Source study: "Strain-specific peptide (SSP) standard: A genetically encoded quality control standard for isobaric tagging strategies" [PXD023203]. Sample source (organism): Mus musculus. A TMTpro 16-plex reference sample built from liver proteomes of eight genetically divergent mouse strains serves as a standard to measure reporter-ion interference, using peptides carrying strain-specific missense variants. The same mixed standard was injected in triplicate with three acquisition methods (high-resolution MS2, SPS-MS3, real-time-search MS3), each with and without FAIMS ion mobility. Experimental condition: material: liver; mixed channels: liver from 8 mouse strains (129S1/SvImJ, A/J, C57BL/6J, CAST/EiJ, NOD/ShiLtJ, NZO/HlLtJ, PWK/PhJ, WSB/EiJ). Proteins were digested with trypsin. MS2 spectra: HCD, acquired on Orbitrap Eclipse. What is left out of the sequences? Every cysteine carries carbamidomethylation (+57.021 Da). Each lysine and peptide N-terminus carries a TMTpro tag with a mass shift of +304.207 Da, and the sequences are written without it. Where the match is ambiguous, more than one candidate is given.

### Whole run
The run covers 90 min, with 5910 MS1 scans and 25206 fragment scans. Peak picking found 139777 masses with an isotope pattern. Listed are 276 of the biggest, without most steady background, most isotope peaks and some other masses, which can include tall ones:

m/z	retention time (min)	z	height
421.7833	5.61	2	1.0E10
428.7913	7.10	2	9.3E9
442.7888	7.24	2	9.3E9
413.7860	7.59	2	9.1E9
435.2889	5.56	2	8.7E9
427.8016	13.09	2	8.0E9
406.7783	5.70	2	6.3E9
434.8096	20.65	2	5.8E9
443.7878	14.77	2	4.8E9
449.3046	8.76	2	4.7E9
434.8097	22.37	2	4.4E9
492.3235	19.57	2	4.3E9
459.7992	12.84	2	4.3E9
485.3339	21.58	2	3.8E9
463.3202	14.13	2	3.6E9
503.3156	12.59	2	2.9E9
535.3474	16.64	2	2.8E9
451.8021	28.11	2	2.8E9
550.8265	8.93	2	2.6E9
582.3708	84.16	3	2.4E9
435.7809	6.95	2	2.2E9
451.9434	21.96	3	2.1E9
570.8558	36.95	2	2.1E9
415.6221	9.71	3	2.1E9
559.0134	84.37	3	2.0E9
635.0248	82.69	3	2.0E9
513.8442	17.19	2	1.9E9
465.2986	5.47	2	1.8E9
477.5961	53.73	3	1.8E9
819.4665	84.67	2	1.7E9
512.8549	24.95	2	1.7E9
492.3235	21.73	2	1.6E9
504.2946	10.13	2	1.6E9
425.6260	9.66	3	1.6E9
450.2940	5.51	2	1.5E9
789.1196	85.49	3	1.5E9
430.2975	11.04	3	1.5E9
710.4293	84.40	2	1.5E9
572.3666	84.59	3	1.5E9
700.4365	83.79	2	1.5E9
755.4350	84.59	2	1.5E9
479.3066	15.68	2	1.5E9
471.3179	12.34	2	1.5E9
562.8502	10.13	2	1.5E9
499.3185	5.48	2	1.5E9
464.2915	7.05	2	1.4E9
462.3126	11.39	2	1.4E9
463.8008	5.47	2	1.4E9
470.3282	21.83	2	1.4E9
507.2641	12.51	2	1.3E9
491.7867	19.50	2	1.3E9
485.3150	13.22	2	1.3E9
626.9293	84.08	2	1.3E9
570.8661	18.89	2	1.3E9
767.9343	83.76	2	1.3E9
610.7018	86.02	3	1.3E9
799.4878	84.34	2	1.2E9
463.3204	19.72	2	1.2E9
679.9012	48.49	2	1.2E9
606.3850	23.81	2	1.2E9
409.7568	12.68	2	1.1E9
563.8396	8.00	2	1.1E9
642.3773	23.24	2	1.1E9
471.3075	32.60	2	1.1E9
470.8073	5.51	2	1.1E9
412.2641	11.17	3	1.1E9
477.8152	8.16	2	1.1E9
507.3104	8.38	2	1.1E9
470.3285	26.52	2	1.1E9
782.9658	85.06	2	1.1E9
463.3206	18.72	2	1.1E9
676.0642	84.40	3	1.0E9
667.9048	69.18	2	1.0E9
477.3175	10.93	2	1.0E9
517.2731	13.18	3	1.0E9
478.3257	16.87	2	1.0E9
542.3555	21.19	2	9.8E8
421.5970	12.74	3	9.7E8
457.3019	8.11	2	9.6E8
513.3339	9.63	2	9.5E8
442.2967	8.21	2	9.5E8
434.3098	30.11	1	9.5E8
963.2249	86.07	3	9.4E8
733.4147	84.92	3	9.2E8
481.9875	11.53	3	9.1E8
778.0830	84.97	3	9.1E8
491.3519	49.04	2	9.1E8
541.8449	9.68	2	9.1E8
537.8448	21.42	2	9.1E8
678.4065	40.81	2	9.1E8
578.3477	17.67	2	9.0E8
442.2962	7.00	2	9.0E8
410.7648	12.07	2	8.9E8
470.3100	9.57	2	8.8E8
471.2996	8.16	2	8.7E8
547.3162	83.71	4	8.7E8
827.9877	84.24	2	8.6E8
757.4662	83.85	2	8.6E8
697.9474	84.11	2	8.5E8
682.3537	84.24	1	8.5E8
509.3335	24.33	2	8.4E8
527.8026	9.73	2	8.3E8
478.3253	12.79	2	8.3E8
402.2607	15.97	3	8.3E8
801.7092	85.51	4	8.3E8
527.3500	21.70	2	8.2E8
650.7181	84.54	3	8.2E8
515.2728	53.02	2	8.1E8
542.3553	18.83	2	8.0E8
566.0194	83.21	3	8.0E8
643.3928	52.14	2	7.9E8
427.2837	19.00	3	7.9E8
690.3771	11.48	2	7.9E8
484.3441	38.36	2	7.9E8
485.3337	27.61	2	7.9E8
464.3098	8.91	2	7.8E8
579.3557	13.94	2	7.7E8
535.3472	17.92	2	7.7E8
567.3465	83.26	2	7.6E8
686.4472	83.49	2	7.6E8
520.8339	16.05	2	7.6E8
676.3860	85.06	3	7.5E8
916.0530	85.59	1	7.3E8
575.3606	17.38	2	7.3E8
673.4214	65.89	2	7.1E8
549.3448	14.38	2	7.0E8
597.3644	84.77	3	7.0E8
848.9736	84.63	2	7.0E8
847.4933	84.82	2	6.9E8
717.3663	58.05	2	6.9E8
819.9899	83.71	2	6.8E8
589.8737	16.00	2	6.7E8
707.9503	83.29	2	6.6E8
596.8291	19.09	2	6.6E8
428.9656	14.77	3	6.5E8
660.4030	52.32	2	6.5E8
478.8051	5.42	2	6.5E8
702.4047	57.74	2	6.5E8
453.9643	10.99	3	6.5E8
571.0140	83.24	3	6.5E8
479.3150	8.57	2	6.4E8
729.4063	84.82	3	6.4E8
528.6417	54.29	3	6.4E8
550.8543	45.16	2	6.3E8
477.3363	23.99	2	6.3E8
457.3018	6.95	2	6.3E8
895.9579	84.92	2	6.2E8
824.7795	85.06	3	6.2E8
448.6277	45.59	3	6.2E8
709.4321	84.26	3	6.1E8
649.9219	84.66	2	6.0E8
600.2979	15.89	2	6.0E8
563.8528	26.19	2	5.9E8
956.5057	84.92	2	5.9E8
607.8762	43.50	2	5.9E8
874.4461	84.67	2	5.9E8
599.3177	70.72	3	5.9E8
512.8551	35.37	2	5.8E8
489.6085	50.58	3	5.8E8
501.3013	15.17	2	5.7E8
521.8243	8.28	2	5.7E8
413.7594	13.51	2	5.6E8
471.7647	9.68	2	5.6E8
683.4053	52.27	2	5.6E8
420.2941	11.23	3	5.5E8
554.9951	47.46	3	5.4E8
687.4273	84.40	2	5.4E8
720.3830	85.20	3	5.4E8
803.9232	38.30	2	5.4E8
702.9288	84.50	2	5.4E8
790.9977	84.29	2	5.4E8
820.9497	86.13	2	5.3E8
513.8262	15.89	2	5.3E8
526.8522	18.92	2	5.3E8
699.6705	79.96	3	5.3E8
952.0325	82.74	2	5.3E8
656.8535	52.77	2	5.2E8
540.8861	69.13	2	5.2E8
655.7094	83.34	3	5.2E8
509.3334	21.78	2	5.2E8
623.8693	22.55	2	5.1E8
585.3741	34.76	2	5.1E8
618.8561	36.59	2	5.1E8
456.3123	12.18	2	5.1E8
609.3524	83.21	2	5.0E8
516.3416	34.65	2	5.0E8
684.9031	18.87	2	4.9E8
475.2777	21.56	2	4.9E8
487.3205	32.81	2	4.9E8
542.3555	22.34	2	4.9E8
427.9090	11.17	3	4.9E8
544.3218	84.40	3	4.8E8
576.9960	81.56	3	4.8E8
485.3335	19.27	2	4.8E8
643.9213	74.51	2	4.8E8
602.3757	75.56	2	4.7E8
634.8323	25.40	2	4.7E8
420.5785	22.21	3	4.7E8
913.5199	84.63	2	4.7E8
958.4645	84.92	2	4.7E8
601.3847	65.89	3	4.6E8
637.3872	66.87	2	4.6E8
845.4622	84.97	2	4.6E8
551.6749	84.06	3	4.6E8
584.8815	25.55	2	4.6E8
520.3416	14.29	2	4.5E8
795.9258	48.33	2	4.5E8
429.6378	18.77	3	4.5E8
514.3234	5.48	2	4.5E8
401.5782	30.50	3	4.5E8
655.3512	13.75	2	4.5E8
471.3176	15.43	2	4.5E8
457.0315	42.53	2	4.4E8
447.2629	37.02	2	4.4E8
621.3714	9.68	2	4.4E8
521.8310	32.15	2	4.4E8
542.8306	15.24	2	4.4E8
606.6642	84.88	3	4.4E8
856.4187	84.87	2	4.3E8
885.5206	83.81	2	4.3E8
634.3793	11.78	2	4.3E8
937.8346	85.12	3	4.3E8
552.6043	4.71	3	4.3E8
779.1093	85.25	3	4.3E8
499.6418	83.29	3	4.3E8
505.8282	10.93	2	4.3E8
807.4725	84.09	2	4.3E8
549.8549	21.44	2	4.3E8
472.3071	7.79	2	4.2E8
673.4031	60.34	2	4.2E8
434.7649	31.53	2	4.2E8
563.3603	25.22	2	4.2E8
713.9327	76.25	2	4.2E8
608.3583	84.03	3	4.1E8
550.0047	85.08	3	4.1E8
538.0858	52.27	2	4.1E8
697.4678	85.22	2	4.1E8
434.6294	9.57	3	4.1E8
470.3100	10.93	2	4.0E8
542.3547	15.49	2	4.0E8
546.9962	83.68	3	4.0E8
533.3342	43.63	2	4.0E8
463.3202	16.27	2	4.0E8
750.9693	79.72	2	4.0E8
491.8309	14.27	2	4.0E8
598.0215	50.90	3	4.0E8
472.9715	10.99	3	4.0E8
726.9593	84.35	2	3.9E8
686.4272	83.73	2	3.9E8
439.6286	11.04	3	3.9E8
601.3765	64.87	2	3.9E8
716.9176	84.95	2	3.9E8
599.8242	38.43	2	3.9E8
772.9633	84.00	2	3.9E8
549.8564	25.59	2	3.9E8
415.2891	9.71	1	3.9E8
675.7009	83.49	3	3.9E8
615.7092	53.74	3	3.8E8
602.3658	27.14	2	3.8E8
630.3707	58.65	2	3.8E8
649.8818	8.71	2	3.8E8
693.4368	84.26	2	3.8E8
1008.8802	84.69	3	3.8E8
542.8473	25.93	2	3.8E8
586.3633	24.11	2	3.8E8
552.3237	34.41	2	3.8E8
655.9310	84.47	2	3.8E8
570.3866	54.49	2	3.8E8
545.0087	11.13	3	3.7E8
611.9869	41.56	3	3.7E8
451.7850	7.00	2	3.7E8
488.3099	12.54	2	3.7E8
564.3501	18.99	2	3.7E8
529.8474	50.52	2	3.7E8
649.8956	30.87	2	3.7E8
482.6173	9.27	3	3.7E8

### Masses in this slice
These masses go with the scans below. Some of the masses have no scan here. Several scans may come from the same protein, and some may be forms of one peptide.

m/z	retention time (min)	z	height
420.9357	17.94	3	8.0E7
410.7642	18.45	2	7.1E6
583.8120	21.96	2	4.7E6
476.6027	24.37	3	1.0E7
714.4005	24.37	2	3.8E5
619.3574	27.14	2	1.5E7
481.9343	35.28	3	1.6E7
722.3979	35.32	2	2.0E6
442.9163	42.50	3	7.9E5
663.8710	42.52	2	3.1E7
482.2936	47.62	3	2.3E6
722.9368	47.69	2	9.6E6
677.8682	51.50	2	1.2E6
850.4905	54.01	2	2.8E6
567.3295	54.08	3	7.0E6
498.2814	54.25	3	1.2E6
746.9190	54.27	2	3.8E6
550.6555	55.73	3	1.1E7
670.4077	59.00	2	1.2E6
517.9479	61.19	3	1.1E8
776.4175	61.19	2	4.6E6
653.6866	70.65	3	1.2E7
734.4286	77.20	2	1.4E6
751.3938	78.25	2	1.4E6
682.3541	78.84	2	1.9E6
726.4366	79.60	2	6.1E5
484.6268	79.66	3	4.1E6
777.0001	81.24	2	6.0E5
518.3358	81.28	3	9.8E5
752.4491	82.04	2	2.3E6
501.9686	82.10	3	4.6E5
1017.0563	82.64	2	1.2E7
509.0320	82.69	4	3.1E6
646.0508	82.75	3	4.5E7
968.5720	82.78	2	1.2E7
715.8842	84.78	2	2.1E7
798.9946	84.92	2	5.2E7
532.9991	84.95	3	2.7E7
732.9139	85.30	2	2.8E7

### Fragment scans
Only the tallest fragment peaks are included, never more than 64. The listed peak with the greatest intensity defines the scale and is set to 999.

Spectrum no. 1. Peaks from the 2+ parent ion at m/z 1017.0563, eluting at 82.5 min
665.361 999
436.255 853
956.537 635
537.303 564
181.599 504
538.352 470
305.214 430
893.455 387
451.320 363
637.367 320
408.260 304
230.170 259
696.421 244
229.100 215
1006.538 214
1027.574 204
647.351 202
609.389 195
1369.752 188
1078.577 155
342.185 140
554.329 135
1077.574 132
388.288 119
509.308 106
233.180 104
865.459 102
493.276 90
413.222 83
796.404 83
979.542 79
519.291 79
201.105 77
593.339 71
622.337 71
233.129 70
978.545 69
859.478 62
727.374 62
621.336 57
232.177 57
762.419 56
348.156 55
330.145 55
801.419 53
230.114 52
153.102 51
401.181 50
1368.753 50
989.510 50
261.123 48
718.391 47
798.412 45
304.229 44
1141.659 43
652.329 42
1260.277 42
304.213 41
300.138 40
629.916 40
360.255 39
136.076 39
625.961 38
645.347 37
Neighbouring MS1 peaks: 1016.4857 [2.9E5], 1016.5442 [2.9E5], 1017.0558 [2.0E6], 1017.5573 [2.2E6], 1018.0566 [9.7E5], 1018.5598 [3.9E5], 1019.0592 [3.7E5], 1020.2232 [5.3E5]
Possible identities: {"MTQPMIAPYSASK": "almost certain, 99%"}
From: 11-beta-hydroxysteroid dehydrogenase 1 (Hsd11b1, P50172)
Fragment assignments: 451.32 [y1], 538.35 [y2], 609.39 [y3], 696.42 [y4], 859.48 [y5], 956.54 [y6], 1027.57 [y7], 1368.75 [y10], 436.26 [b1], 537.30 [b2], 665.36 [b3], 762.42 [b4], 893.46 [b5], 1006.54 [b6], 1077.57 [b7], 519.29 [b2-H2O], 647.35 [b3-H2O], 989.51 [b6-NH3], 408.26 [a1], 509.31 [a2], 637.37 [a3], 865.46 [a5], 978.55 [a6], 201.11 [int. PM-CO], 229.10 [int. PM], 230.11 [int. TQ], 233.13 [int. PY-CO], 261.12 [int. PY], 330.15 [int. PYS-H2O], 342.19 [int. PMI], 348.16 [int. PYS], 413.22 [int. PMIA], 136.08 [Y immonium], 305.21 [intact tag], 979.54 [a6 M+1], 1078.58 [b7 M+1]

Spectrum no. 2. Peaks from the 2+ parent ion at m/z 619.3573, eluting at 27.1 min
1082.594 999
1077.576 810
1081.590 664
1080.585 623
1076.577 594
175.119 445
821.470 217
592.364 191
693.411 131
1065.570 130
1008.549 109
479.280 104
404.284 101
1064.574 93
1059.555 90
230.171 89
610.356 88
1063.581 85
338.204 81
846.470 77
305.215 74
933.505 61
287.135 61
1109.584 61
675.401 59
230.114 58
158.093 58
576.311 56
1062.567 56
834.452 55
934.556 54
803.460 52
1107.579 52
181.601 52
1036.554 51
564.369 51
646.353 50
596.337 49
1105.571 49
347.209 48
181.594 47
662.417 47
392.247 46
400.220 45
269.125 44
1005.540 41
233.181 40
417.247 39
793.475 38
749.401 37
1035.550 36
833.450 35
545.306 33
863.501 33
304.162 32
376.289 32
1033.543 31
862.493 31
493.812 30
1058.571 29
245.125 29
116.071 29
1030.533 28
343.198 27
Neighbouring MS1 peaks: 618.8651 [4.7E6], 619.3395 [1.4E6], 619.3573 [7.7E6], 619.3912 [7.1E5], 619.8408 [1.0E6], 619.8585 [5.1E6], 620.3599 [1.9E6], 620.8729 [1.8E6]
Possible identities: {"SSITQIER": "almost certain, 99%"}
From: Solute carrier organic anion transporter family member 1B2 (Slco1b2, Q9JJL3)
Fragment assignments: 175.12 [y1], 304.16 [y2], 417.25 [y3], 545.31 [y4], 646.35 [y5], 846.47 [y7], 392.25 [b1], 479.28 [b2], 592.36 [b3], 693.41 [b4], 821.47 [b5], 934.56 [b6], 158.09 [y1-NH3], 287.14 [y2-NH3], 400.22 [y3-NH3], 675.40 [b4-H2O], 803.46 [b5-H2O], 564.37 [a3], 793.48 [a5], 610.36 [prec-H2O++], 343.20 [int. ITQ], 305.22 [intact tag]

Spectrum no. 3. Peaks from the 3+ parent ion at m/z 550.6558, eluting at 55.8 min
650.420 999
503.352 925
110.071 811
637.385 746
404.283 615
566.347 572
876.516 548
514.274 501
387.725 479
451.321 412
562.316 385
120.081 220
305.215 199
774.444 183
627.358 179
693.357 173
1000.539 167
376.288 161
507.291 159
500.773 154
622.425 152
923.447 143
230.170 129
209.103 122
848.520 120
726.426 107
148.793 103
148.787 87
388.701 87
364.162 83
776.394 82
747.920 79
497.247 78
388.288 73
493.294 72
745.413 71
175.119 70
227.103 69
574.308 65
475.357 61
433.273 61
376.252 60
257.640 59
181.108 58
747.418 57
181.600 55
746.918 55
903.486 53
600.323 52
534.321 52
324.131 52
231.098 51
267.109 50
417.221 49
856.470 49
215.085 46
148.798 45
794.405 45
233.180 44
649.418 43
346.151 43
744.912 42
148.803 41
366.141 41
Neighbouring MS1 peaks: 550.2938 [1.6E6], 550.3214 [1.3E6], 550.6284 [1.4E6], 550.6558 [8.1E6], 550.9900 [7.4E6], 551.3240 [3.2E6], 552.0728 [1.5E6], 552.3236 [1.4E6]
Possible identities: {"VVFPEHADK": "almost certain, 99%"}
From: FGGY carbohydrate kinase domain-containing protein (Fggy, A2AJL3)
Fragment assignments: 451.32 [y1], 566.35 [y2], 637.39 [y3], 774.44 [y4], 387.73 [y4++], 903.49 [y5], 1000.54 [y6], 500.77 [y6++], 574.31 [y7++], 404.28 [b1], 503.35 [b2], 650.42 [b3], 876.52 [b5], 507.29 [b6++], 600.32 [b8++], 376.29 [a1], 475.36 [a2], 622.43 [a3], 848.52 [a5], 181.11 [int. HA-CO], 209.10 [int. HA], 227.10 [int. PE], 267.11 [int. EH], 324.13 [int. HAD], 346.15 [int. PEH-H2O], 364.16 [int. PEH], 110.07 [H immonium], 120.08 [F immonium], 305.22 [intact tag]

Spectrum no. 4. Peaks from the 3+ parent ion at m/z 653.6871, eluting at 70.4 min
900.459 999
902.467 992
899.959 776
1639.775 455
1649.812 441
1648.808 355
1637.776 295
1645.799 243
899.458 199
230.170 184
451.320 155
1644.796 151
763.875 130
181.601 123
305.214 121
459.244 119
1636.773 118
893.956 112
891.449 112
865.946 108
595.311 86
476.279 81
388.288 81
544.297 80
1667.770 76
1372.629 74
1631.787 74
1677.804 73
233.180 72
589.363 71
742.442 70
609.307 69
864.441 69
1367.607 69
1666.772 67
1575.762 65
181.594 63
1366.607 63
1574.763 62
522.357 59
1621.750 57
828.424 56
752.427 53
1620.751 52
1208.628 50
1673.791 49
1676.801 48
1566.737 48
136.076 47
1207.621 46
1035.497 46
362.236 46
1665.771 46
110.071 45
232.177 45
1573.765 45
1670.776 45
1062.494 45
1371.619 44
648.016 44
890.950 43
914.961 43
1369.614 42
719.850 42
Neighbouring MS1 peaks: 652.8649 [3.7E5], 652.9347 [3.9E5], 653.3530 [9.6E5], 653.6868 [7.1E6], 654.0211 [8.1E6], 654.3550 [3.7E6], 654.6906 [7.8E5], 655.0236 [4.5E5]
Possible identities: {"GNIYSLNEGYAK + a sodium ion in place of a proton (+21.982 Da) (site open)": "about even, 40%"}
From: Fructose-1,6-bisphosphatase 1 (Fbp1, Q9QXD6), if the peptide is right
Fragment assignments: 451.32 [y1], 522.36 [y2], 742.44 [y4], 1207.62 [y8], 362.24 [b1], 476.28 [b2], 589.36 [b3], 752.43 [b4], 595.31 [y8-H2O++], 648.02 [prec-NH3+++], 136.08 [Y immonium], 305.21 [intact tag], 1208.63 [y8 M+1]

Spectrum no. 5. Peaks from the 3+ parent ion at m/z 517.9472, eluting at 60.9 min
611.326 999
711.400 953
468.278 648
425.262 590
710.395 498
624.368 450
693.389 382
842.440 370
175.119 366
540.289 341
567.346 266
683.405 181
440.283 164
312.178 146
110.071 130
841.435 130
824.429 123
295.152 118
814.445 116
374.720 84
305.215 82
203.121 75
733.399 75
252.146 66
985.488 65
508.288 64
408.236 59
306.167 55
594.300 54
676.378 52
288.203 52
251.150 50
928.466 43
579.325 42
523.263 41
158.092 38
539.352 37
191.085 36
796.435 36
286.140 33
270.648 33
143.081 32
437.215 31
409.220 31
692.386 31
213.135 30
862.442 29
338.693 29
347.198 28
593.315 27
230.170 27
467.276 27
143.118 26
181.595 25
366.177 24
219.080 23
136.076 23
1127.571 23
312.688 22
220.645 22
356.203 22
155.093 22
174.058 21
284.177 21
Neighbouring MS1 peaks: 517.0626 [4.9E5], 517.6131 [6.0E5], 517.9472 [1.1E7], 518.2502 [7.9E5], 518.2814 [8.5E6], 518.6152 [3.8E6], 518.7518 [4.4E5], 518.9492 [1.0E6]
Possible identities: {"YVGSMVADIHR": "almost certain, 99%"}
From: Fructose-1,6-bisphosphatase 1 (Fbp1, Q9QXD6)
Fragment assignments: 175.12 [y1], 312.18 [y2], 425.26 [y3], 213.14 [y3++], 540.29 [y4], 270.65 [y4++], 611.33 [y5], 306.17 [y5++], 710.40 [y6], 841.44 [y7], 928.47 [y8], 985.49 [y9], 468.28 [b1], 567.35 [b2], 624.37 [b3], 711.40 [b4], 842.44 [b5], 1127.57 [b8], 158.09 [y1-NH3], 295.15 [y2-NH3], 408.24 [y3-NH3], 523.26 [y4-NH3], 593.32 [y5-H2O], 594.30 [y5-NH3], 692.39 [y6-H2O], 693.39 [b4-H2O], 824.43 [b5-H2O], 440.28 [a1], 539.35 [a2], 683.41 [a4], 814.45 [a5], 191.09 [int. SM-CO], 219.08 [int. SM], 251.15 [int. IH], 286.14 [int. VAD], 366.18 [int. DIH], 437.22 [int. ADIH], 110.07 [H immonium], 136.08 [Y immonium], 305.22 [intact tag]

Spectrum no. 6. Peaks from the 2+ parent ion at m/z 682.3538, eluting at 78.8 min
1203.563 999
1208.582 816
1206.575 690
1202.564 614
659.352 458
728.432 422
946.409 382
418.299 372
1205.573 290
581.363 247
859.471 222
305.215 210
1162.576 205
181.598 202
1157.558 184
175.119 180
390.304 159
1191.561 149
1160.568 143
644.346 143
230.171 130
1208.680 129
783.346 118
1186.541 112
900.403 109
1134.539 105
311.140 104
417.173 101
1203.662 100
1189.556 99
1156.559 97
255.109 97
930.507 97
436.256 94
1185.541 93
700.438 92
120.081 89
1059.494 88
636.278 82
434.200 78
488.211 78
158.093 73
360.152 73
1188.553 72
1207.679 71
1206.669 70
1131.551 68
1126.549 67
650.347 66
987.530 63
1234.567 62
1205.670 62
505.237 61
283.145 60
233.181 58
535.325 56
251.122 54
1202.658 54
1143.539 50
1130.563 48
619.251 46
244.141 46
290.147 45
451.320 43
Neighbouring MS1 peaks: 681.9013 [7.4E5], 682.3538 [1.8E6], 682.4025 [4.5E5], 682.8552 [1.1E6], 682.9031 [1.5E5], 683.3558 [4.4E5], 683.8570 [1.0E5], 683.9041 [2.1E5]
Possible identities: {"IYFMAGSS[Formyl]R": "more likely than not, 75%", "IYFMAGS[Formyl]SR": "less likely, 15%"}
Localization is not certain.
From: Endoplasmin (Hsp90b1, P08113)
Fragment assignments (top candidate): 175.12 [y1], 290.15 [y2], 434.20 [y4], 505.24 [y5], 636.28 [y6], 783.35 [y7], 946.41 [y8], 418.30 [b1], 581.36 [b2], 728.43 [b3], 859.47 [b4], 930.51 [b5], 987.53 [b6], 158.09 [y1-NH3], 360.15 [y3-NH3], 417.17 [y4-NH3], 488.21 [y5-NH3], 619.25 [y6-NH3], 390.30 [a1], 700.44 [a3], 120.08 [F immonium], 305.22 [intact tag]

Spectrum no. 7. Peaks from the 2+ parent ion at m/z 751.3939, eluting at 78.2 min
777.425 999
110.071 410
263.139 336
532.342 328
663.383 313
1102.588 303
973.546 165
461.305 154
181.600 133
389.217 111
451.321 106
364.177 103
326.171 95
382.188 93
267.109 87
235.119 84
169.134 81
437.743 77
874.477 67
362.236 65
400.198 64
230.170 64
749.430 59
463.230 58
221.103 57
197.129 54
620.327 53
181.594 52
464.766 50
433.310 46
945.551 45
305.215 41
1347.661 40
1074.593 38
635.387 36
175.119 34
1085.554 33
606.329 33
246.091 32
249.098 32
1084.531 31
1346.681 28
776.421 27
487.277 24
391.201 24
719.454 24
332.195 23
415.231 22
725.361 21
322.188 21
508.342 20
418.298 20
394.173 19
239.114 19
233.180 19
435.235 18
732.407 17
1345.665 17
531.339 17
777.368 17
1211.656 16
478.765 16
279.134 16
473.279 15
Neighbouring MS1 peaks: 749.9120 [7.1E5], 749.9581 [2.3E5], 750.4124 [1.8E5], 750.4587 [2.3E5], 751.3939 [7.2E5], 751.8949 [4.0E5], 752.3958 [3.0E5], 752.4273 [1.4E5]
Possible identities: {"GVAMNPVEHPF": "almost certain, 99%"}
From: Large ribosomal subunit protein uL2 (Rpl8, P62918)
Fragment assignments: 263.14 [y2], 400.20 [y3], 725.36 [y6], 362.24 [b1], 461.31 [b2], 532.34 [b3], 663.38 [b4], 777.43 [b5], 874.48 [b6], 973.55 [b7], 1102.59 [b8], 620.33 [b9++], 382.19 [y3-H2O], 1085.55 [b8-NH3], 433.31 [a2], 635.39 [a4], 749.43 [a5], 945.55 [a7], 1074.59 [a8], 169.13 [int. PV-CO], 197.13 [int. PV], 235.12 [int. HP], 239.11 [int. EH-CO], 246.09 [int. MN], 249.10 [int. EH-H2O], 267.11 [int. EH], 326.17 [int. PVE], 463.23 [int. PVEH], 110.07 [H immonium], 305.22 [intact tag]

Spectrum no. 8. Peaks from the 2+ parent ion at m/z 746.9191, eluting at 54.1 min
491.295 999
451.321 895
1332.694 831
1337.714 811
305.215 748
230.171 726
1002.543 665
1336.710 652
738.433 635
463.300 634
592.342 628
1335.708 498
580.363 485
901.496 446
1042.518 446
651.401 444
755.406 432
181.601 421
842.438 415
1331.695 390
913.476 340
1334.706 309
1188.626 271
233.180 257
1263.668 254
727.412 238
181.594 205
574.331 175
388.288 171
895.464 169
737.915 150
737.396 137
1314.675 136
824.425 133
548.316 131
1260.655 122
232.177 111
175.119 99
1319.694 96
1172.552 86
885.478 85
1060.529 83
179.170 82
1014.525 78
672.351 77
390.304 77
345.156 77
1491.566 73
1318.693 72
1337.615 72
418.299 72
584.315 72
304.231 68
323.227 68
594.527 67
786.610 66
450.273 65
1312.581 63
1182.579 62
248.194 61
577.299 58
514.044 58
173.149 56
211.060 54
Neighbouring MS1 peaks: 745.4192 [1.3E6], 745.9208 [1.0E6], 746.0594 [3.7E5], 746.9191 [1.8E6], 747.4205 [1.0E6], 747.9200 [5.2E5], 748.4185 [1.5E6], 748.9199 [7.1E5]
Possible identities: {"WTYSAEK": "almost certain, 99%"}
From: FGGY carbohydrate kinase domain-containing protein (Fggy, A2AJL3)
Fragment assignments: 451.32 [y1], 580.36 [y2], 651.40 [y3], 738.43 [y4], 901.50 [y5], 1002.54 [y6], 491.30 [b1], 592.34 [b2], 755.41 [b3], 842.44 [b4], 913.48 [b5], 1042.52 [b6], 574.33 [b2-H2O], 737.40 [b3-H2O], 824.43 [b4-H2O], 895.46 [b5-H2O], 463.30 [a1], 727.41 [a3], 885.48 [a5], 1014.53 [a6], 737.92 [prec-H2O++], 305.22 [intact tag]

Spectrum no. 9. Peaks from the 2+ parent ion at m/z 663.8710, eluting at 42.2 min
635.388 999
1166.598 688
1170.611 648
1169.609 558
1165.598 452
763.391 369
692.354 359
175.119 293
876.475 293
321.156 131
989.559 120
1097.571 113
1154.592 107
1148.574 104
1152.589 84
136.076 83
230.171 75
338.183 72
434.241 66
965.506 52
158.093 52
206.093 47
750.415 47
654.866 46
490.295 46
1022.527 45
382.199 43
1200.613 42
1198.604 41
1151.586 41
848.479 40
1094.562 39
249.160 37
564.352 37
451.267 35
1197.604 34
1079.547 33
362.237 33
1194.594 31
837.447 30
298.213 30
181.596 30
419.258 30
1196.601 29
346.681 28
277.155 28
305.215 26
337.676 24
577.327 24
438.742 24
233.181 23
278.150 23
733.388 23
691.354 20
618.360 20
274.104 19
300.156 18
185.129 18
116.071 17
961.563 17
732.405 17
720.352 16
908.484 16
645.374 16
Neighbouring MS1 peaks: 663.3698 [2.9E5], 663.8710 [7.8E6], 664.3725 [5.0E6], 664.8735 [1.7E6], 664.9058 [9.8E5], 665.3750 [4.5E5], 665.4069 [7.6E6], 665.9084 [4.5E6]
Possible identities: {"GGASDALLYR": "almost certain, 99%"}
From: Cytochrome c oxidase subunit 7A2, mitochondrial (Cox7a2, P48771)
Fragment assignments: 175.12 [y1], 338.18 [y2], 451.27 [y3], 564.35 [y4], 635.39 [y5], 750.42 [y6], 837.45 [y7], 908.48 [y8], 965.51 [y9], 362.24 [b1], 419.26 [b2], 490.30 [b3], 577.33 [b4], 692.35 [b5], 763.39 [b6], 876.48 [b7], 989.56 [b8], 158.09 [y1-NH3], 321.16 [y2-NH3], 434.24 [y3-NH3], 618.36 [y5-NH3], 732.41 [y6-H2O], 733.39 [y6-NH3], 848.48 [a7], 961.56 [a8], 654.87 [prec-H2O++], 185.13 [int. AL], 249.16 [int. LY-CO], 274.10 [int. ASD], 277.16 [int. LY], 298.21 [int. ALL], 300.16 [int. DAL], 136.08 [Y immonium], 305.22 [intact tag]

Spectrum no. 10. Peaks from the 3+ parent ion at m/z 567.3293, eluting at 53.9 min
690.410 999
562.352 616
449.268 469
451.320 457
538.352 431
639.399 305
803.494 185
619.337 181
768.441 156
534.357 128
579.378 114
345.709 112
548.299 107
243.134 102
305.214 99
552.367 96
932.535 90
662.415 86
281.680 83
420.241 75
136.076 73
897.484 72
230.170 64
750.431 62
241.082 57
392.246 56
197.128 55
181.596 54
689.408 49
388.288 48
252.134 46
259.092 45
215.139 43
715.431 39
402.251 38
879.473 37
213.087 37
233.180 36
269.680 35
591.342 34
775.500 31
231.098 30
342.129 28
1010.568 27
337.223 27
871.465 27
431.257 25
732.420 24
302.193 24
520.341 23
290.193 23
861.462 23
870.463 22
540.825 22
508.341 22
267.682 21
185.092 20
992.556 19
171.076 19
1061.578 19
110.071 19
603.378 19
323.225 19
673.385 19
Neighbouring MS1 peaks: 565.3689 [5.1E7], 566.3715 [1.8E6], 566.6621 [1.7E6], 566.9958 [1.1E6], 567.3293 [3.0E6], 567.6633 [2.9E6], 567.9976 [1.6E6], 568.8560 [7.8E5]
Possible identities: {"SGLQLEETSK": "almost certain, 99%"}
From: 5-oxoprolinase (Oplah, Q8K010)
Fragment assignments: 451.32 [y1], 538.35 [y2], 269.68 [y2++], 639.40 [y3], 768.44 [y4], 897.48 [y5], 1010.57 [y6], 392.25 [b1], 449.27 [b2], 562.35 [b3], 690.41 [b4], 803.49 [b5], 932.54 [b6], 1061.58 [b7], 520.34 [y2-H2O], 750.43 [y4-H2O], 879.47 [y5-H2O], 992.56 [y6-H2O], 431.26 [b2-H2O], 673.39 [b4-NH3], 534.36 [a3], 662.42 [a4], 775.50 [a5], 213.09 [int. ET-H2O], 215.14 [int. LE-CO], 231.10 [int. ET], 241.08 [int. EE-H2O], 243.13 [int. LE], 259.09 [int. EE], 305.21 [intact tag]

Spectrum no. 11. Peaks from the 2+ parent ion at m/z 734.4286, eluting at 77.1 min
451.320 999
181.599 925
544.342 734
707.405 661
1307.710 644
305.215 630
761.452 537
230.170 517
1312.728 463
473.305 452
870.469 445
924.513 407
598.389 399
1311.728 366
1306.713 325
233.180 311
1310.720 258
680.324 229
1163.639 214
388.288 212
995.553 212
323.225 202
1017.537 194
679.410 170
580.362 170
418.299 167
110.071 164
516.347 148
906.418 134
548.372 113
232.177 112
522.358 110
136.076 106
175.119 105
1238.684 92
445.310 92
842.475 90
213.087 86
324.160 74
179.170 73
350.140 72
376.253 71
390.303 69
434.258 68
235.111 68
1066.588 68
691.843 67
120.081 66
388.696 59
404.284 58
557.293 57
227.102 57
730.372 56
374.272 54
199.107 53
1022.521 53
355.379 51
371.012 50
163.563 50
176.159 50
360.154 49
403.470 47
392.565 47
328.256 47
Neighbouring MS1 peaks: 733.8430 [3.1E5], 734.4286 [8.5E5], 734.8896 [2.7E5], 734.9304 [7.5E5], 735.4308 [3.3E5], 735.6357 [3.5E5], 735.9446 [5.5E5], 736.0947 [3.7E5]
Possible identities: {"PAAYYFK": "almost certain, 99%"}
From: Beta-glucuronidase (Gusb, P12265)
Fragment assignments: 451.32 [y1], 598.39 [y2], 761.45 [y3], 924.51 [y4], 995.55 [y5], 1066.59 [y6], 473.31 [b2], 544.34 [b3], 707.41 [b4], 870.47 [b5], 1017.54 [b6], 374.27 [a1], 445.31 [a2], 516.35 [a3], 679.41 [a4], 842.48 [a5], 235.11 [int. AY], 120.08 [F immonium], 136.08 [Y immonium], 305.22 [intact tag]

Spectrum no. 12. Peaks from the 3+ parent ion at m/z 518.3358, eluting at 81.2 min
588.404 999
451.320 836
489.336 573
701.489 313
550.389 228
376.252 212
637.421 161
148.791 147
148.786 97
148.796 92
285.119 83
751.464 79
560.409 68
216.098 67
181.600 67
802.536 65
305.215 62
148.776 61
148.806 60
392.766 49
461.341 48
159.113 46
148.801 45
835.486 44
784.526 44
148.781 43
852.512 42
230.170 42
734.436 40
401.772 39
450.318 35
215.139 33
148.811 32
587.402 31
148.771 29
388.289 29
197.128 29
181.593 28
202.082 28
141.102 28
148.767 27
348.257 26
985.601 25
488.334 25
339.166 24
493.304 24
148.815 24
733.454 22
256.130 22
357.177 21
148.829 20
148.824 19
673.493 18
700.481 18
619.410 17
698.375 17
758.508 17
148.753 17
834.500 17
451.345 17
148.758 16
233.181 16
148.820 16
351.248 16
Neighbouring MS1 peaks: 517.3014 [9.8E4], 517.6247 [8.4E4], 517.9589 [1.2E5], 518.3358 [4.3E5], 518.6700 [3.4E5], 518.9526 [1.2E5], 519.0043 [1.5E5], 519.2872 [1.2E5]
Possible identities: {"ALVITNSVK": "almost certain, 99%"}
From: ATP-binding cassette sub-family C member 3 (Abcc3, B2RX12)
Fragment assignments: 451.32 [y1], 550.39 [y2], 637.42 [y3], 751.46 [y4], 852.51 [y5], 376.25 [b1], 489.34 [b2], 588.40 [b3], 701.49 [b4], 802.54 [b5], 619.41 [y3-H2O], 733.45 [y4-H2O], 734.44 [y4-NH3], 834.50 [y5-H2O], 835.49 [y5-NH3], 784.53 [b5-H2O], 985.60 [b7-H2O], 348.26 [a1], 461.34 [a2], 560.41 [a3], 673.49 [a4], 197.13 [int. IT-H2O], 202.08 [int. NS], 215.14 [int. IT], 216.10 [int. TN], 305.22 [intact tag]

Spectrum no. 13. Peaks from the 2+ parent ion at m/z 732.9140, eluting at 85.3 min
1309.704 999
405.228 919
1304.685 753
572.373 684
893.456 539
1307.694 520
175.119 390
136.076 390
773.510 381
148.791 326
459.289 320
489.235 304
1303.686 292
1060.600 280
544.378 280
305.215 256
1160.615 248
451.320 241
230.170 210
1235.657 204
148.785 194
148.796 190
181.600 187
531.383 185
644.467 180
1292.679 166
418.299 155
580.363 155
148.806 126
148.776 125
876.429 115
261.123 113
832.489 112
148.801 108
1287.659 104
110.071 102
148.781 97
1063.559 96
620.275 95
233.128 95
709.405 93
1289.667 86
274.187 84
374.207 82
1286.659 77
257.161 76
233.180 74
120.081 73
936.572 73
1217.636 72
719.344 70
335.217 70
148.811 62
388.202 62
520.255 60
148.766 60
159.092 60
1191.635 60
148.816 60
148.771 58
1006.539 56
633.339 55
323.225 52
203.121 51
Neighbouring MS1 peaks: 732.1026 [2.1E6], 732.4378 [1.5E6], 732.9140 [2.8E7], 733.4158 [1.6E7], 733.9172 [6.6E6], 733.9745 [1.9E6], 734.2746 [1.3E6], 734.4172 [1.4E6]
Possible identities: {"PGLPYLDMVR": "almost certain, 99%"}
From: Delta-aminolevulinic acid dehydratase (Alad, P10518)
Fragment assignments: 175.12 [y1], 274.19 [y2], 405.23 [y3], 520.26 [y4], 633.34 [y5], 893.46 [y7], 1006.54 [y8], 1063.56 [y9], 459.29 [b2], 572.37 [b3], 832.49 [b5], 1060.60 [b7], 1191.64 [b8], 257.16 [y2-NH3], 388.20 [y3-NH3], 876.43 [y7-NH3], 544.38 [a3], 374.21 [int. LPY], 489.24 [int. PYLD], 620.28 [int. PYLDM], 719.34 [int. PYLDMV], 136.08 [Y immonium], 305.22 [intact tag]

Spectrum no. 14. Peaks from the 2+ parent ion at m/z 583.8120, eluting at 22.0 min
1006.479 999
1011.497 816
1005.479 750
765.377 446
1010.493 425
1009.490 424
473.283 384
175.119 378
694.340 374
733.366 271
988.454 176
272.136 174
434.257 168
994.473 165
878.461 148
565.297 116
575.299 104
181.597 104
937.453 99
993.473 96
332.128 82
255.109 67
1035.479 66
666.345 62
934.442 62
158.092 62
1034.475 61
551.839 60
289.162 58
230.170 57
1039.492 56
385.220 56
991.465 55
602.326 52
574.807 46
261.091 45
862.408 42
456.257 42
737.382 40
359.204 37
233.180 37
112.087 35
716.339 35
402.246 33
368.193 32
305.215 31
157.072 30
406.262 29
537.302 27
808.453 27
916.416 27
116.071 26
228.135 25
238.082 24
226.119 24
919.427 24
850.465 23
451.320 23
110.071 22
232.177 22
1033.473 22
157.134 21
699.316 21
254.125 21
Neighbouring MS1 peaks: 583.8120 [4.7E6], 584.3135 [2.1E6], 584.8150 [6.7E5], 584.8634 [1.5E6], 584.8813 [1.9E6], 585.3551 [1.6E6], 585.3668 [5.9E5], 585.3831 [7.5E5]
Possible identities: {"EMEALNR": "almost certain, 99%"}
From: Monocarboxylate transporter 2 (Slc16a7, O70451)
Fragment assignments: 175.12 [y1], 289.16 [y2], 402.25 [y3], 473.28 [y4], 602.33 [y5], 733.37 [y6], 434.26 [b1], 565.30 [b2], 694.34 [b3], 765.38 [b4], 878.46 [b5], 158.09 [y1-NH3], 272.14 [y2-NH3], 385.22 [y3-NH3], 456.26 [y4-NH3], 716.34 [y6-NH3], 406.26 [a1], 537.30 [a2], 666.35 [a3], 737.38 [a4], 850.47 [a5], 574.81 [prec-H2O++], 575.30 [prec-NH3++], 332.13 [int. MEA], 112.09 [R-NH3 immonium], 305.22 [intact tag]

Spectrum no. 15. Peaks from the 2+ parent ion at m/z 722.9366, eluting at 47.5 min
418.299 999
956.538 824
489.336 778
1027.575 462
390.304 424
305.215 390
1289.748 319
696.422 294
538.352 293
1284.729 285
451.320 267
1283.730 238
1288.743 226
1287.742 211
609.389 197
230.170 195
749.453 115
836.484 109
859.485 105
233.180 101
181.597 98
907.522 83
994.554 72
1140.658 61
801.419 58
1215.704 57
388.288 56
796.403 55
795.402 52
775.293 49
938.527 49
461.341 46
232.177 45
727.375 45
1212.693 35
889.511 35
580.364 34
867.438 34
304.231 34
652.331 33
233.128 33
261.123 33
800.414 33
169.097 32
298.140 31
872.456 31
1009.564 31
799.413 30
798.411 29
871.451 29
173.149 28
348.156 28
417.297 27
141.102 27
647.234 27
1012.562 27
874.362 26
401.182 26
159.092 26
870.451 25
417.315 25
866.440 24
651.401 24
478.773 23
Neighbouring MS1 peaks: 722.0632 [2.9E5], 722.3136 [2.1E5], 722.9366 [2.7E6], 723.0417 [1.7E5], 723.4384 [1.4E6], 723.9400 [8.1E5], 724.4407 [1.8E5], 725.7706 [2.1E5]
Against scan 1, the neutral mass is about 588.24 Da lighter. Shared peaks include scan 1's y1, y2, y3, y4, y5, y6 and y7. Moved by the same mass: scan 1's b6 to 418.30 (b1 here), b7 to 489.34 (b2 here).
Possible identities: {"IAPYSASK": "almost certain, 99%"}
From: 11-beta-hydroxysteroid dehydrogenase 1 (Hsd11b1, P50172)
Fragment assignments: 451.32 [y1], 538.35 [y2], 609.39 [y3], 696.42 [y4], 859.49 [y5], 956.54 [y6], 478.77 [y6++], 1027.58 [y7], 418.30 [b1], 489.34 [b2], 749.45 [b4], 836.48 [b5], 907.52 [b6], 994.55 [b7], 938.53 [y6-H2O], 1009.56 [y7-H2O], 889.51 [b6-H2O], 390.30 [a1], 461.34 [a2], 141.10 [int. AP-CO], 169.10 [int. AP], 233.13 [int. PY-CO], 261.12 [int. PY], 348.16 [int. PYS], 305.22 [intact tag]

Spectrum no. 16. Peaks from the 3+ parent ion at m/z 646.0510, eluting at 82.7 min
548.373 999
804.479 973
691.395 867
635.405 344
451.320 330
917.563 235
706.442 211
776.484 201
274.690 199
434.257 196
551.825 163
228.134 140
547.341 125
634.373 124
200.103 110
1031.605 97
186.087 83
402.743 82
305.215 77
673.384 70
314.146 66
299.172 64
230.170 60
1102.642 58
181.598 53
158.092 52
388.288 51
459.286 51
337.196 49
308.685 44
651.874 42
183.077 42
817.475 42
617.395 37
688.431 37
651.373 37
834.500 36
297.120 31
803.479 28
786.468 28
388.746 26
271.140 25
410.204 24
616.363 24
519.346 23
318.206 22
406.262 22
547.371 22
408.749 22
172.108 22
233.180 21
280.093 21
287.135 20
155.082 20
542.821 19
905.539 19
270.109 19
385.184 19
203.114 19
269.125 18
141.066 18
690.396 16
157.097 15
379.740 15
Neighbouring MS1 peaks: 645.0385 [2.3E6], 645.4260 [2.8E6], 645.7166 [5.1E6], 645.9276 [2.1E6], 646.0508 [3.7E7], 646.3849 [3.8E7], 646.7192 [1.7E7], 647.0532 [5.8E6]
Possible identities: {"EISGIINAQASPK": "almost certain, 99%"}
From: 11-beta-hydroxysteroid dehydrogenase 1 (Hsd11b1, P50172)
Fragment assignments: 451.32 [y1], 548.37 [y2], 274.69 [y2++], 635.41 [y3], 318.21 [y3++], 706.44 [y4], 834.50 [y5], 905.54 [y6], 434.26 [b1], 547.34 [b2], 634.37 [b3], 691.40 [b4], 804.48 [b5], 917.56 [b6], 1031.61 [b7], 1102.64 [b8], 617.40 [y3-H2O], 688.43 [y4-H2O], 817.48 [y5-NH3], 408.75 [y5-H2O++], 616.36 [b3-H2O], 673.38 [b4-H2O], 786.47 [b5-H2O], 406.26 [a1], 519.35 [a2], 776.48 [a5], 158.09 [int. NA-CO], 172.11 [int. AQ-CO], 186.09 [int. NA], 200.10 [int. AQ], 228.13 [int. IN], 269.13 [int. QAS-H2O], 271.14 [int. AQA], 287.14 [int. QAS], 299.17 [int. INA], 314.15 [int. NAQ], 385.18 [int. NAQA], 305.22 [intact tag]

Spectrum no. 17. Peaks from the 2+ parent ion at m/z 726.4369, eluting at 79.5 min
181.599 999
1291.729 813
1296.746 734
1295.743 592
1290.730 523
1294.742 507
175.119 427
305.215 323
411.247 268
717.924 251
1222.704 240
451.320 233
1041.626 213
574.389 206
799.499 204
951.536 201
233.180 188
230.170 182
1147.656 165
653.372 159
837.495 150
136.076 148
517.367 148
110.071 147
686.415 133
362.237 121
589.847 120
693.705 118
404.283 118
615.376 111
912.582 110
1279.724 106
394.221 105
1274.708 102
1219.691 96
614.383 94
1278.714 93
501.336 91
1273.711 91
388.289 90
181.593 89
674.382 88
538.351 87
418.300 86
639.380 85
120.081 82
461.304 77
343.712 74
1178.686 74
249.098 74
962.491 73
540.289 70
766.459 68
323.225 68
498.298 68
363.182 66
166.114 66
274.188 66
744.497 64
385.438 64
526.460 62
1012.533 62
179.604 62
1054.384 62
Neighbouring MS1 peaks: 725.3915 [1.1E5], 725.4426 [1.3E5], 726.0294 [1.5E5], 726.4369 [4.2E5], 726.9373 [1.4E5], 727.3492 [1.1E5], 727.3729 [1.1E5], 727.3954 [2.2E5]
Possible identities: {"PVNAIIEHVR": "almost certain, 99%"}
From: Staphylococcal nuclease domain-containing protein 1 (Snd1, Q78PY7)
Fragment assignments: 175.12 [y1], 274.19 [y2], 411.25 [y3], 540.29 [y4], 653.37 [y5], 766.46 [y6], 837.50 [y7], 951.54 [y8], 501.34 [b2], 615.38 [b3], 686.42 [b4], 799.50 [b5], 912.58 [b6], 1041.63 [b7], 1178.69 [b8], 589.85 [b8++], 639.38 [b9++], 394.22 [y3-NH3], 717.92 [prec-NH3++], 110.07 [H immonium], 305.22 [intact tag]

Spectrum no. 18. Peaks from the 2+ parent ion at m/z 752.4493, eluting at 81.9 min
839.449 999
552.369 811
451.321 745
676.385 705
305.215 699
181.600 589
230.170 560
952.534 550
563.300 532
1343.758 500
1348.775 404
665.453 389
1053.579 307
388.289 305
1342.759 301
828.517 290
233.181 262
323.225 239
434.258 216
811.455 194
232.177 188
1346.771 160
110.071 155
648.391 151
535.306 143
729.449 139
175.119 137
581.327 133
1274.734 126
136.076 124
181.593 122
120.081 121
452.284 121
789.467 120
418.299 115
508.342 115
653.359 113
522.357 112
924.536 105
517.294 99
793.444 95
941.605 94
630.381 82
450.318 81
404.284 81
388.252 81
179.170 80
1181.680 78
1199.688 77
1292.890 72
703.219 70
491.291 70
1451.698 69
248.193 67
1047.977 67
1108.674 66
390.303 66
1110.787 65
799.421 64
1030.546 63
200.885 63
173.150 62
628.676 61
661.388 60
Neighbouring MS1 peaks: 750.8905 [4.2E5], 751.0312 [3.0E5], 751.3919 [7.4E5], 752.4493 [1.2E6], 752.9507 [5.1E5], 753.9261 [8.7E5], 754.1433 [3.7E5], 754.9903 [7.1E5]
Possible identities: {"T[Formyl]ELYITK": "highly likely, 90%"}
From: 11-beta-hydroxysteroid dehydrogenase 1 (Hsd11b1, P50172)
Fragment assignments: 451.32 [y1], 552.37 [y2], 665.45 [y3], 828.52 [y4], 941.61 [y5], 434.26 [b1], 563.30 [b2], 676.39 [b3], 839.45 [b4], 952.53 [b5], 1053.58 [b6], 535.31 [a2], 648.39 [a3], 811.46 [a4], 924.54 [a5], 491.29 [int. LYIT], 136.08 [Y immonium], 305.22 [intact tag]

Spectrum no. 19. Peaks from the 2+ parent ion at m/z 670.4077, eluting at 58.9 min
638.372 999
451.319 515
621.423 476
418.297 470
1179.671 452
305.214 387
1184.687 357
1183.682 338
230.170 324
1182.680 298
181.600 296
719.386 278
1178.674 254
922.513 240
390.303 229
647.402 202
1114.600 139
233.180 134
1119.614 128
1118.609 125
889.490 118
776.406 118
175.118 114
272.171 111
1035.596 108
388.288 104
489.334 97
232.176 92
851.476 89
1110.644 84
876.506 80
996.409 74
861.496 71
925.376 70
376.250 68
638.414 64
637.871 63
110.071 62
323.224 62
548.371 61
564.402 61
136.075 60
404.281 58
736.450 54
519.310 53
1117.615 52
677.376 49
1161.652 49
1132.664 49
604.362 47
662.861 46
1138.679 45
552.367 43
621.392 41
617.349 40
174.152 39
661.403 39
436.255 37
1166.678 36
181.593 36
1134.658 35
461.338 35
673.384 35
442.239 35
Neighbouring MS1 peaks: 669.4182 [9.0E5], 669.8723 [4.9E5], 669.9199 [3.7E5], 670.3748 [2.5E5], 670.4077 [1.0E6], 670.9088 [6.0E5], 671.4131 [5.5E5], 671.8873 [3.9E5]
Possible identities: {"IAS[Formyl]DGLK": "highly likely, 90%"}
From: Small ribosomal subunit protein eS1 (Rps3a, P97351)
Fragment assignments: 451.32 [y1], 564.40 [y2], 621.42 [y3], 736.45 [y4], 851.48 [y5], 922.51 [y6], 418.30 [b1], 489.33 [b2], 604.36 [b3], 719.39 [b4], 776.41 [b5], 889.49 [b6], 390.30 [a1], 461.34 [a2], 861.50 [a6], 661.40 [prec-H2O++], 305.21 [intact tag]

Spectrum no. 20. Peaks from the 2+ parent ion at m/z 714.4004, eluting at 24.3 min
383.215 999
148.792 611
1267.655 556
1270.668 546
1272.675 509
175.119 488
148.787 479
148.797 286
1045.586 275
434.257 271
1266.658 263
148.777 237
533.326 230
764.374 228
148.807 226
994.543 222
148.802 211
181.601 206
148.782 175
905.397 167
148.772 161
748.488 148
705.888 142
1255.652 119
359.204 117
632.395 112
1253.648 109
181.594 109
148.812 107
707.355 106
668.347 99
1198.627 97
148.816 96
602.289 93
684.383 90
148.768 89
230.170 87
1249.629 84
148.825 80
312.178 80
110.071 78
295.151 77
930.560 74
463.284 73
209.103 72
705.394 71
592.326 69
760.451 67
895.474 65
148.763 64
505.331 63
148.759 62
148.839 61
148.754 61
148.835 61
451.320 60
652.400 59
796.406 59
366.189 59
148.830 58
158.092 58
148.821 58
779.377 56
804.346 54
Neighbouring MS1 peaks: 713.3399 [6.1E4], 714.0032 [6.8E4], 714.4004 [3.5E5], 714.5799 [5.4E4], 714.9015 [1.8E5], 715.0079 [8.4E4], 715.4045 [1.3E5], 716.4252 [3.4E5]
Possible identities: {"EVVQGIDAHR": "almost certain, 99%"}
From: FGGY carbohydrate kinase domain-containing protein (Fggy, A2AJL3)
Fragment assignments: 175.12 [y1], 312.18 [y2], 383.22 [y3], 668.35 [y6], 796.41 [y7], 895.47 [y8], 994.54 [y9], 434.26 [b1], 533.33 [b2], 632.40 [b3], 760.45 [b4], 930.56 [b6], 1045.59 [b7], 158.09 [y1-NH3], 295.15 [y2-NH3], 366.19 [y3-NH3], 779.38 [y7-NH3], 505.33 [a2], 705.39 [prec-H2O++], 705.89 [prec-NH3++], 110.07 [H immonium]

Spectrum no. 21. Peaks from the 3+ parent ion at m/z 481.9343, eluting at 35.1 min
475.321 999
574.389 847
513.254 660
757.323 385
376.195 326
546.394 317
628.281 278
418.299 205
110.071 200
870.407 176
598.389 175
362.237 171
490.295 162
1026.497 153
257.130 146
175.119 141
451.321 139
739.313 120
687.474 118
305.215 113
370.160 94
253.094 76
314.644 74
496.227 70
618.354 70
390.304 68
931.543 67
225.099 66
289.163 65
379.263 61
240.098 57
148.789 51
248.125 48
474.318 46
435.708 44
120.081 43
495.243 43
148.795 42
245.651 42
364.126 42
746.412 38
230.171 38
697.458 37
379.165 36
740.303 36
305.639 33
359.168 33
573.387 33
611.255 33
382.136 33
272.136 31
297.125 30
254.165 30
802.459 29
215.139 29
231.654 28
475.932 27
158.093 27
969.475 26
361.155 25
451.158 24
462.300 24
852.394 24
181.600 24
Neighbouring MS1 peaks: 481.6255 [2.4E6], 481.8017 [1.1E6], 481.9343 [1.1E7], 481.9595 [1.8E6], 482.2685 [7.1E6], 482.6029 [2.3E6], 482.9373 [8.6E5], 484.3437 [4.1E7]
Possible identities: {"LGVIEDHSNR": "almost certain, 99%"}
From: Endoplasmin (Hsp90b1, P08113)
Fragment assignments: 175.12 [y1], 289.16 [y2], 376.20 [y3], 513.25 [y4], 257.13 [y4++], 628.28 [y5], 314.64 [y5++], 757.32 [y6], 379.17 [y6++], 870.41 [y7], 435.71 [y7++], 969.48 [y8], 1026.50 [y9], 418.30 [b1], 475.32 [b2], 574.39 [b3], 687.47 [b4], 931.54 [b6], 158.09 [y1-NH3], 272.14 [y2-NH3], 359.17 [y3-NH3], 495.24 [y4-H2O], 496.23 [y4-NH3], 248.13 [y4-H2O++], 611.26 [y5-NH3], 305.64 [y5-H2O++], 739.31 [y6-H2O], 740.30 [y6-NH3], 370.16 [y6-H2O++], 852.39 [y7-H2O], 390.30 [a1], 546.39 [a3], 475.93 [prec-H2O+++], 225.10 [int. HS], 253.09 [int. DH], 364.13 [int. EDH-H2O], 382.14 [int. EDH], 110.07 [H immonium], 305.22 [intact tag]

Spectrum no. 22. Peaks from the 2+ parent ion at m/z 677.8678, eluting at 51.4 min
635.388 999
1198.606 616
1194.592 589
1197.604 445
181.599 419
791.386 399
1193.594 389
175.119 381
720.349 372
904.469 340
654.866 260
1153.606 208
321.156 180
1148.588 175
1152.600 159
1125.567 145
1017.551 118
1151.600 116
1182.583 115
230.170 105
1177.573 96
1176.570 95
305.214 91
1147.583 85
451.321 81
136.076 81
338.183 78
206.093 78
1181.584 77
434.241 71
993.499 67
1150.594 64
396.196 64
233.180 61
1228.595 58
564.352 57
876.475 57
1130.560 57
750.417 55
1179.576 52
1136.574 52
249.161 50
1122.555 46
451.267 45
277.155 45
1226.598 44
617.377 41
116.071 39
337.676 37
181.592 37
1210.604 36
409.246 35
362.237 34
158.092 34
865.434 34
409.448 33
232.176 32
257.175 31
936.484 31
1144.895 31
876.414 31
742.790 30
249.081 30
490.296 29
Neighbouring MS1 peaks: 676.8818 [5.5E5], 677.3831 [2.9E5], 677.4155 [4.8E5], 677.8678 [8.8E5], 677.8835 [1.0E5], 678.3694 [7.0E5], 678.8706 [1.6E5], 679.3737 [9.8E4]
Compared with scan 9, the neutral mass is about 27.99 Da heavier. The peaks in common include scan 9's b1, b3, y1, y2, y3, y4, y5 and y6. Moved by the same mass: that scan's b5 to 720.35, b6 to 791.39, b7 to 904.47, b8 to 1017.55, y7 to 865.43.
Possible identities: {"GGAS[Formyl]DALLYR": "highly likely, 90%"}
From: Cytochrome c oxidase subunit 7A2, mitochondrial (Cox7a2, P48771)
Fragment assignments: 175.12 [y1], 338.18 [y2], 451.27 [y3], 564.35 [y4], 635.39 [y5], 750.42 [y6], 865.43 [y7], 936.48 [y8], 993.50 [y9], 362.24 [b1], 490.30 [b3], 720.35 [b5], 791.39 [b6], 904.47 [b7], 1017.55 [b8], 158.09 [y1-NH3], 321.16 [y2-NH3], 434.24 [y3-NH3], 876.48 [a7], 136.08 [Y immonium], 305.21 [intact tag]

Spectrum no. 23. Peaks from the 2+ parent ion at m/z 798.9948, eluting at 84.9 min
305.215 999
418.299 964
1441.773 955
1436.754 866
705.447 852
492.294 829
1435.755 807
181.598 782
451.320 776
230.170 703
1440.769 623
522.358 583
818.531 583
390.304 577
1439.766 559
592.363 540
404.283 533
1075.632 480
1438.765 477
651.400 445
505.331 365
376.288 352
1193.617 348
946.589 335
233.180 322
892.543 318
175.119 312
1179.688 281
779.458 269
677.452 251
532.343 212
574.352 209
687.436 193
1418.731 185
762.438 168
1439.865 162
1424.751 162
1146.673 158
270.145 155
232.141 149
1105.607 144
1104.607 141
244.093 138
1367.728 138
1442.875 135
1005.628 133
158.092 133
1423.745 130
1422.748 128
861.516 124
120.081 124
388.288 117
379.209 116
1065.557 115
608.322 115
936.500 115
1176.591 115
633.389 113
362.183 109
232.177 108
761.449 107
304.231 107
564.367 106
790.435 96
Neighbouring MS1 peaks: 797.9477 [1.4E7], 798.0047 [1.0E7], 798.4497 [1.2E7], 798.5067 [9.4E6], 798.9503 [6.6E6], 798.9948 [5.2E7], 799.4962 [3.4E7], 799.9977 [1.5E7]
Possible identities: {"ISSLLQEAK": "almost certain, 99%"}
From: Formimidoyltransferase-cyclodeaminase (Ftcd, Q91XD4)
Fragment assignments: 451.32 [y1], 522.36 [y2], 651.40 [y3], 779.46 [y4], 892.54 [y5], 1005.63 [y6], 1179.69 [y8], 418.30 [b1], 505.33 [b2], 592.36 [b3], 705.45 [b4], 818.53 [b5], 946.59 [b6], 1075.63 [b7], 1146.67 [b8], 633.39 [y3-H2O], 761.45 [y4-H2O], 762.44 [y4-NH3], 574.35 [b3-H2O], 687.44 [b4-H2O], 390.30 [a1], 564.37 [a3], 677.45 [a4], 305.22 [intact tag]

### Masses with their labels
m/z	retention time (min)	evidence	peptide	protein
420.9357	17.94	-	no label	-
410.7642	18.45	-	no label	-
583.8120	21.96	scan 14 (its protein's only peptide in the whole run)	EMEALNR	Slc16a7 (rests on one peptide)
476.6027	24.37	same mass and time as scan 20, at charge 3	EVVQGIDAHR	Fggy
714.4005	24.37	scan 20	EVVQGIDAHR	Fggy
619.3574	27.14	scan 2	SSITQIER	Slco1b2
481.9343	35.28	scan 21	LGVIEDHSNR	Hsp90b1
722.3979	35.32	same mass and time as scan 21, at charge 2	LGVIEDHSNR	Hsp90b1
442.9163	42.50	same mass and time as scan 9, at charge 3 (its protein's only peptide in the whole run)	GGASDALLYR	Cox7a2 (rests on one peptide)
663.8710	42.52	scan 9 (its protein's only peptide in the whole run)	GGASDALLYR	Cox7a2 (rests on one peptide)
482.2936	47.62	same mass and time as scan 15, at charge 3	IAPYSASK	Hsd11b1
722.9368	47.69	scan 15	IAPYSASK	Hsd11b1
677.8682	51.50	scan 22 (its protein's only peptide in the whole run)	GGAS[Formyl]DALLYR	Cox7a2 (rests on one peptide)
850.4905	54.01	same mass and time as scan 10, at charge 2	SGLQLEETSK	Oplah
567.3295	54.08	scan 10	SGLQLEETSK	Oplah
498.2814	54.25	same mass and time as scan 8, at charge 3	WTYSAEK	Fggy
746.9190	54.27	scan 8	WTYSAEK	Fggy
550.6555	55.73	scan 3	VVFPEHADK	Fggy
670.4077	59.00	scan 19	IAS[Formyl]DGLK	Rps3a
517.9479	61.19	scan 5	YVGSMVADIHR	Fbp1
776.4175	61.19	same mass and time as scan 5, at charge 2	YVGSMVADIHR	Fbp1
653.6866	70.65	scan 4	GNIYSLNEGYAK + a sodium ion in place of a proton (+21.982 Da) (site open) (only a guess)	Fbp1, if the peptide is right
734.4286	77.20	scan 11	PAAYYFK	Gusb
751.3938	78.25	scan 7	GVAMNPVEHPF	Rpl8
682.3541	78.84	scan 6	IYFMAGSS[Formyl]R (site uncertain)	Hsp90b1
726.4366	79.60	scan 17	PVNAIIEHVR	Snd1
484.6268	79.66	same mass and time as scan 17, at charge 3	PVNAIIEHVR	Snd1
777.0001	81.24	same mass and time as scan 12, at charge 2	ALVITNSVK	Abcc3
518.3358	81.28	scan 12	ALVITNSVK	Abcc3
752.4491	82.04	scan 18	T[Formyl]ELYITK	Hsd11b1
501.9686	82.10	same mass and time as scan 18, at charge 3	T[Formyl]ELYITK	Hsd11b1
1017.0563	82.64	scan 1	MTQPMIAPYSASK	Hsd11b1
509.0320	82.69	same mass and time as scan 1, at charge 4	MTQPMIAPYSASK	Hsd11b1
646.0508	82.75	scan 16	EISGIINAQASPK	Hsd11b1
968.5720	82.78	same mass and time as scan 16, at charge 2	EISGIINAQASPK	Hsd11b1
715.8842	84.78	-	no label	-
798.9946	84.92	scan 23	ISSLLQEAK	Ftcd
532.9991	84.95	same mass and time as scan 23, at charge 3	ISSLLQEAK	Ftcd
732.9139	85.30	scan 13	PGLPYLDMVR	Alad

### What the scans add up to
- Scans 1, 15, 16 and 18: 4 peptides of 11-beta-hydroxysteroid dehydrogenase 1 (Hsd11b1, P50172). These scans cover residues 175-187, 199-205 and 226-238 of its 292 residues.
- Scans 3, 8 and 20: 3 peptides of FGGY carbohydrate kinase domain-containing protein (Fggy, A2AJL3). These scans cover residues 69-78, 195-201 and 517-525 of its 552 residues.
- Scans 6 and 21: 2 peptides of Endoplasmin (Hsp90b1, P08113). These scans cover residues 494-503 and 538-546 of its 802 residues.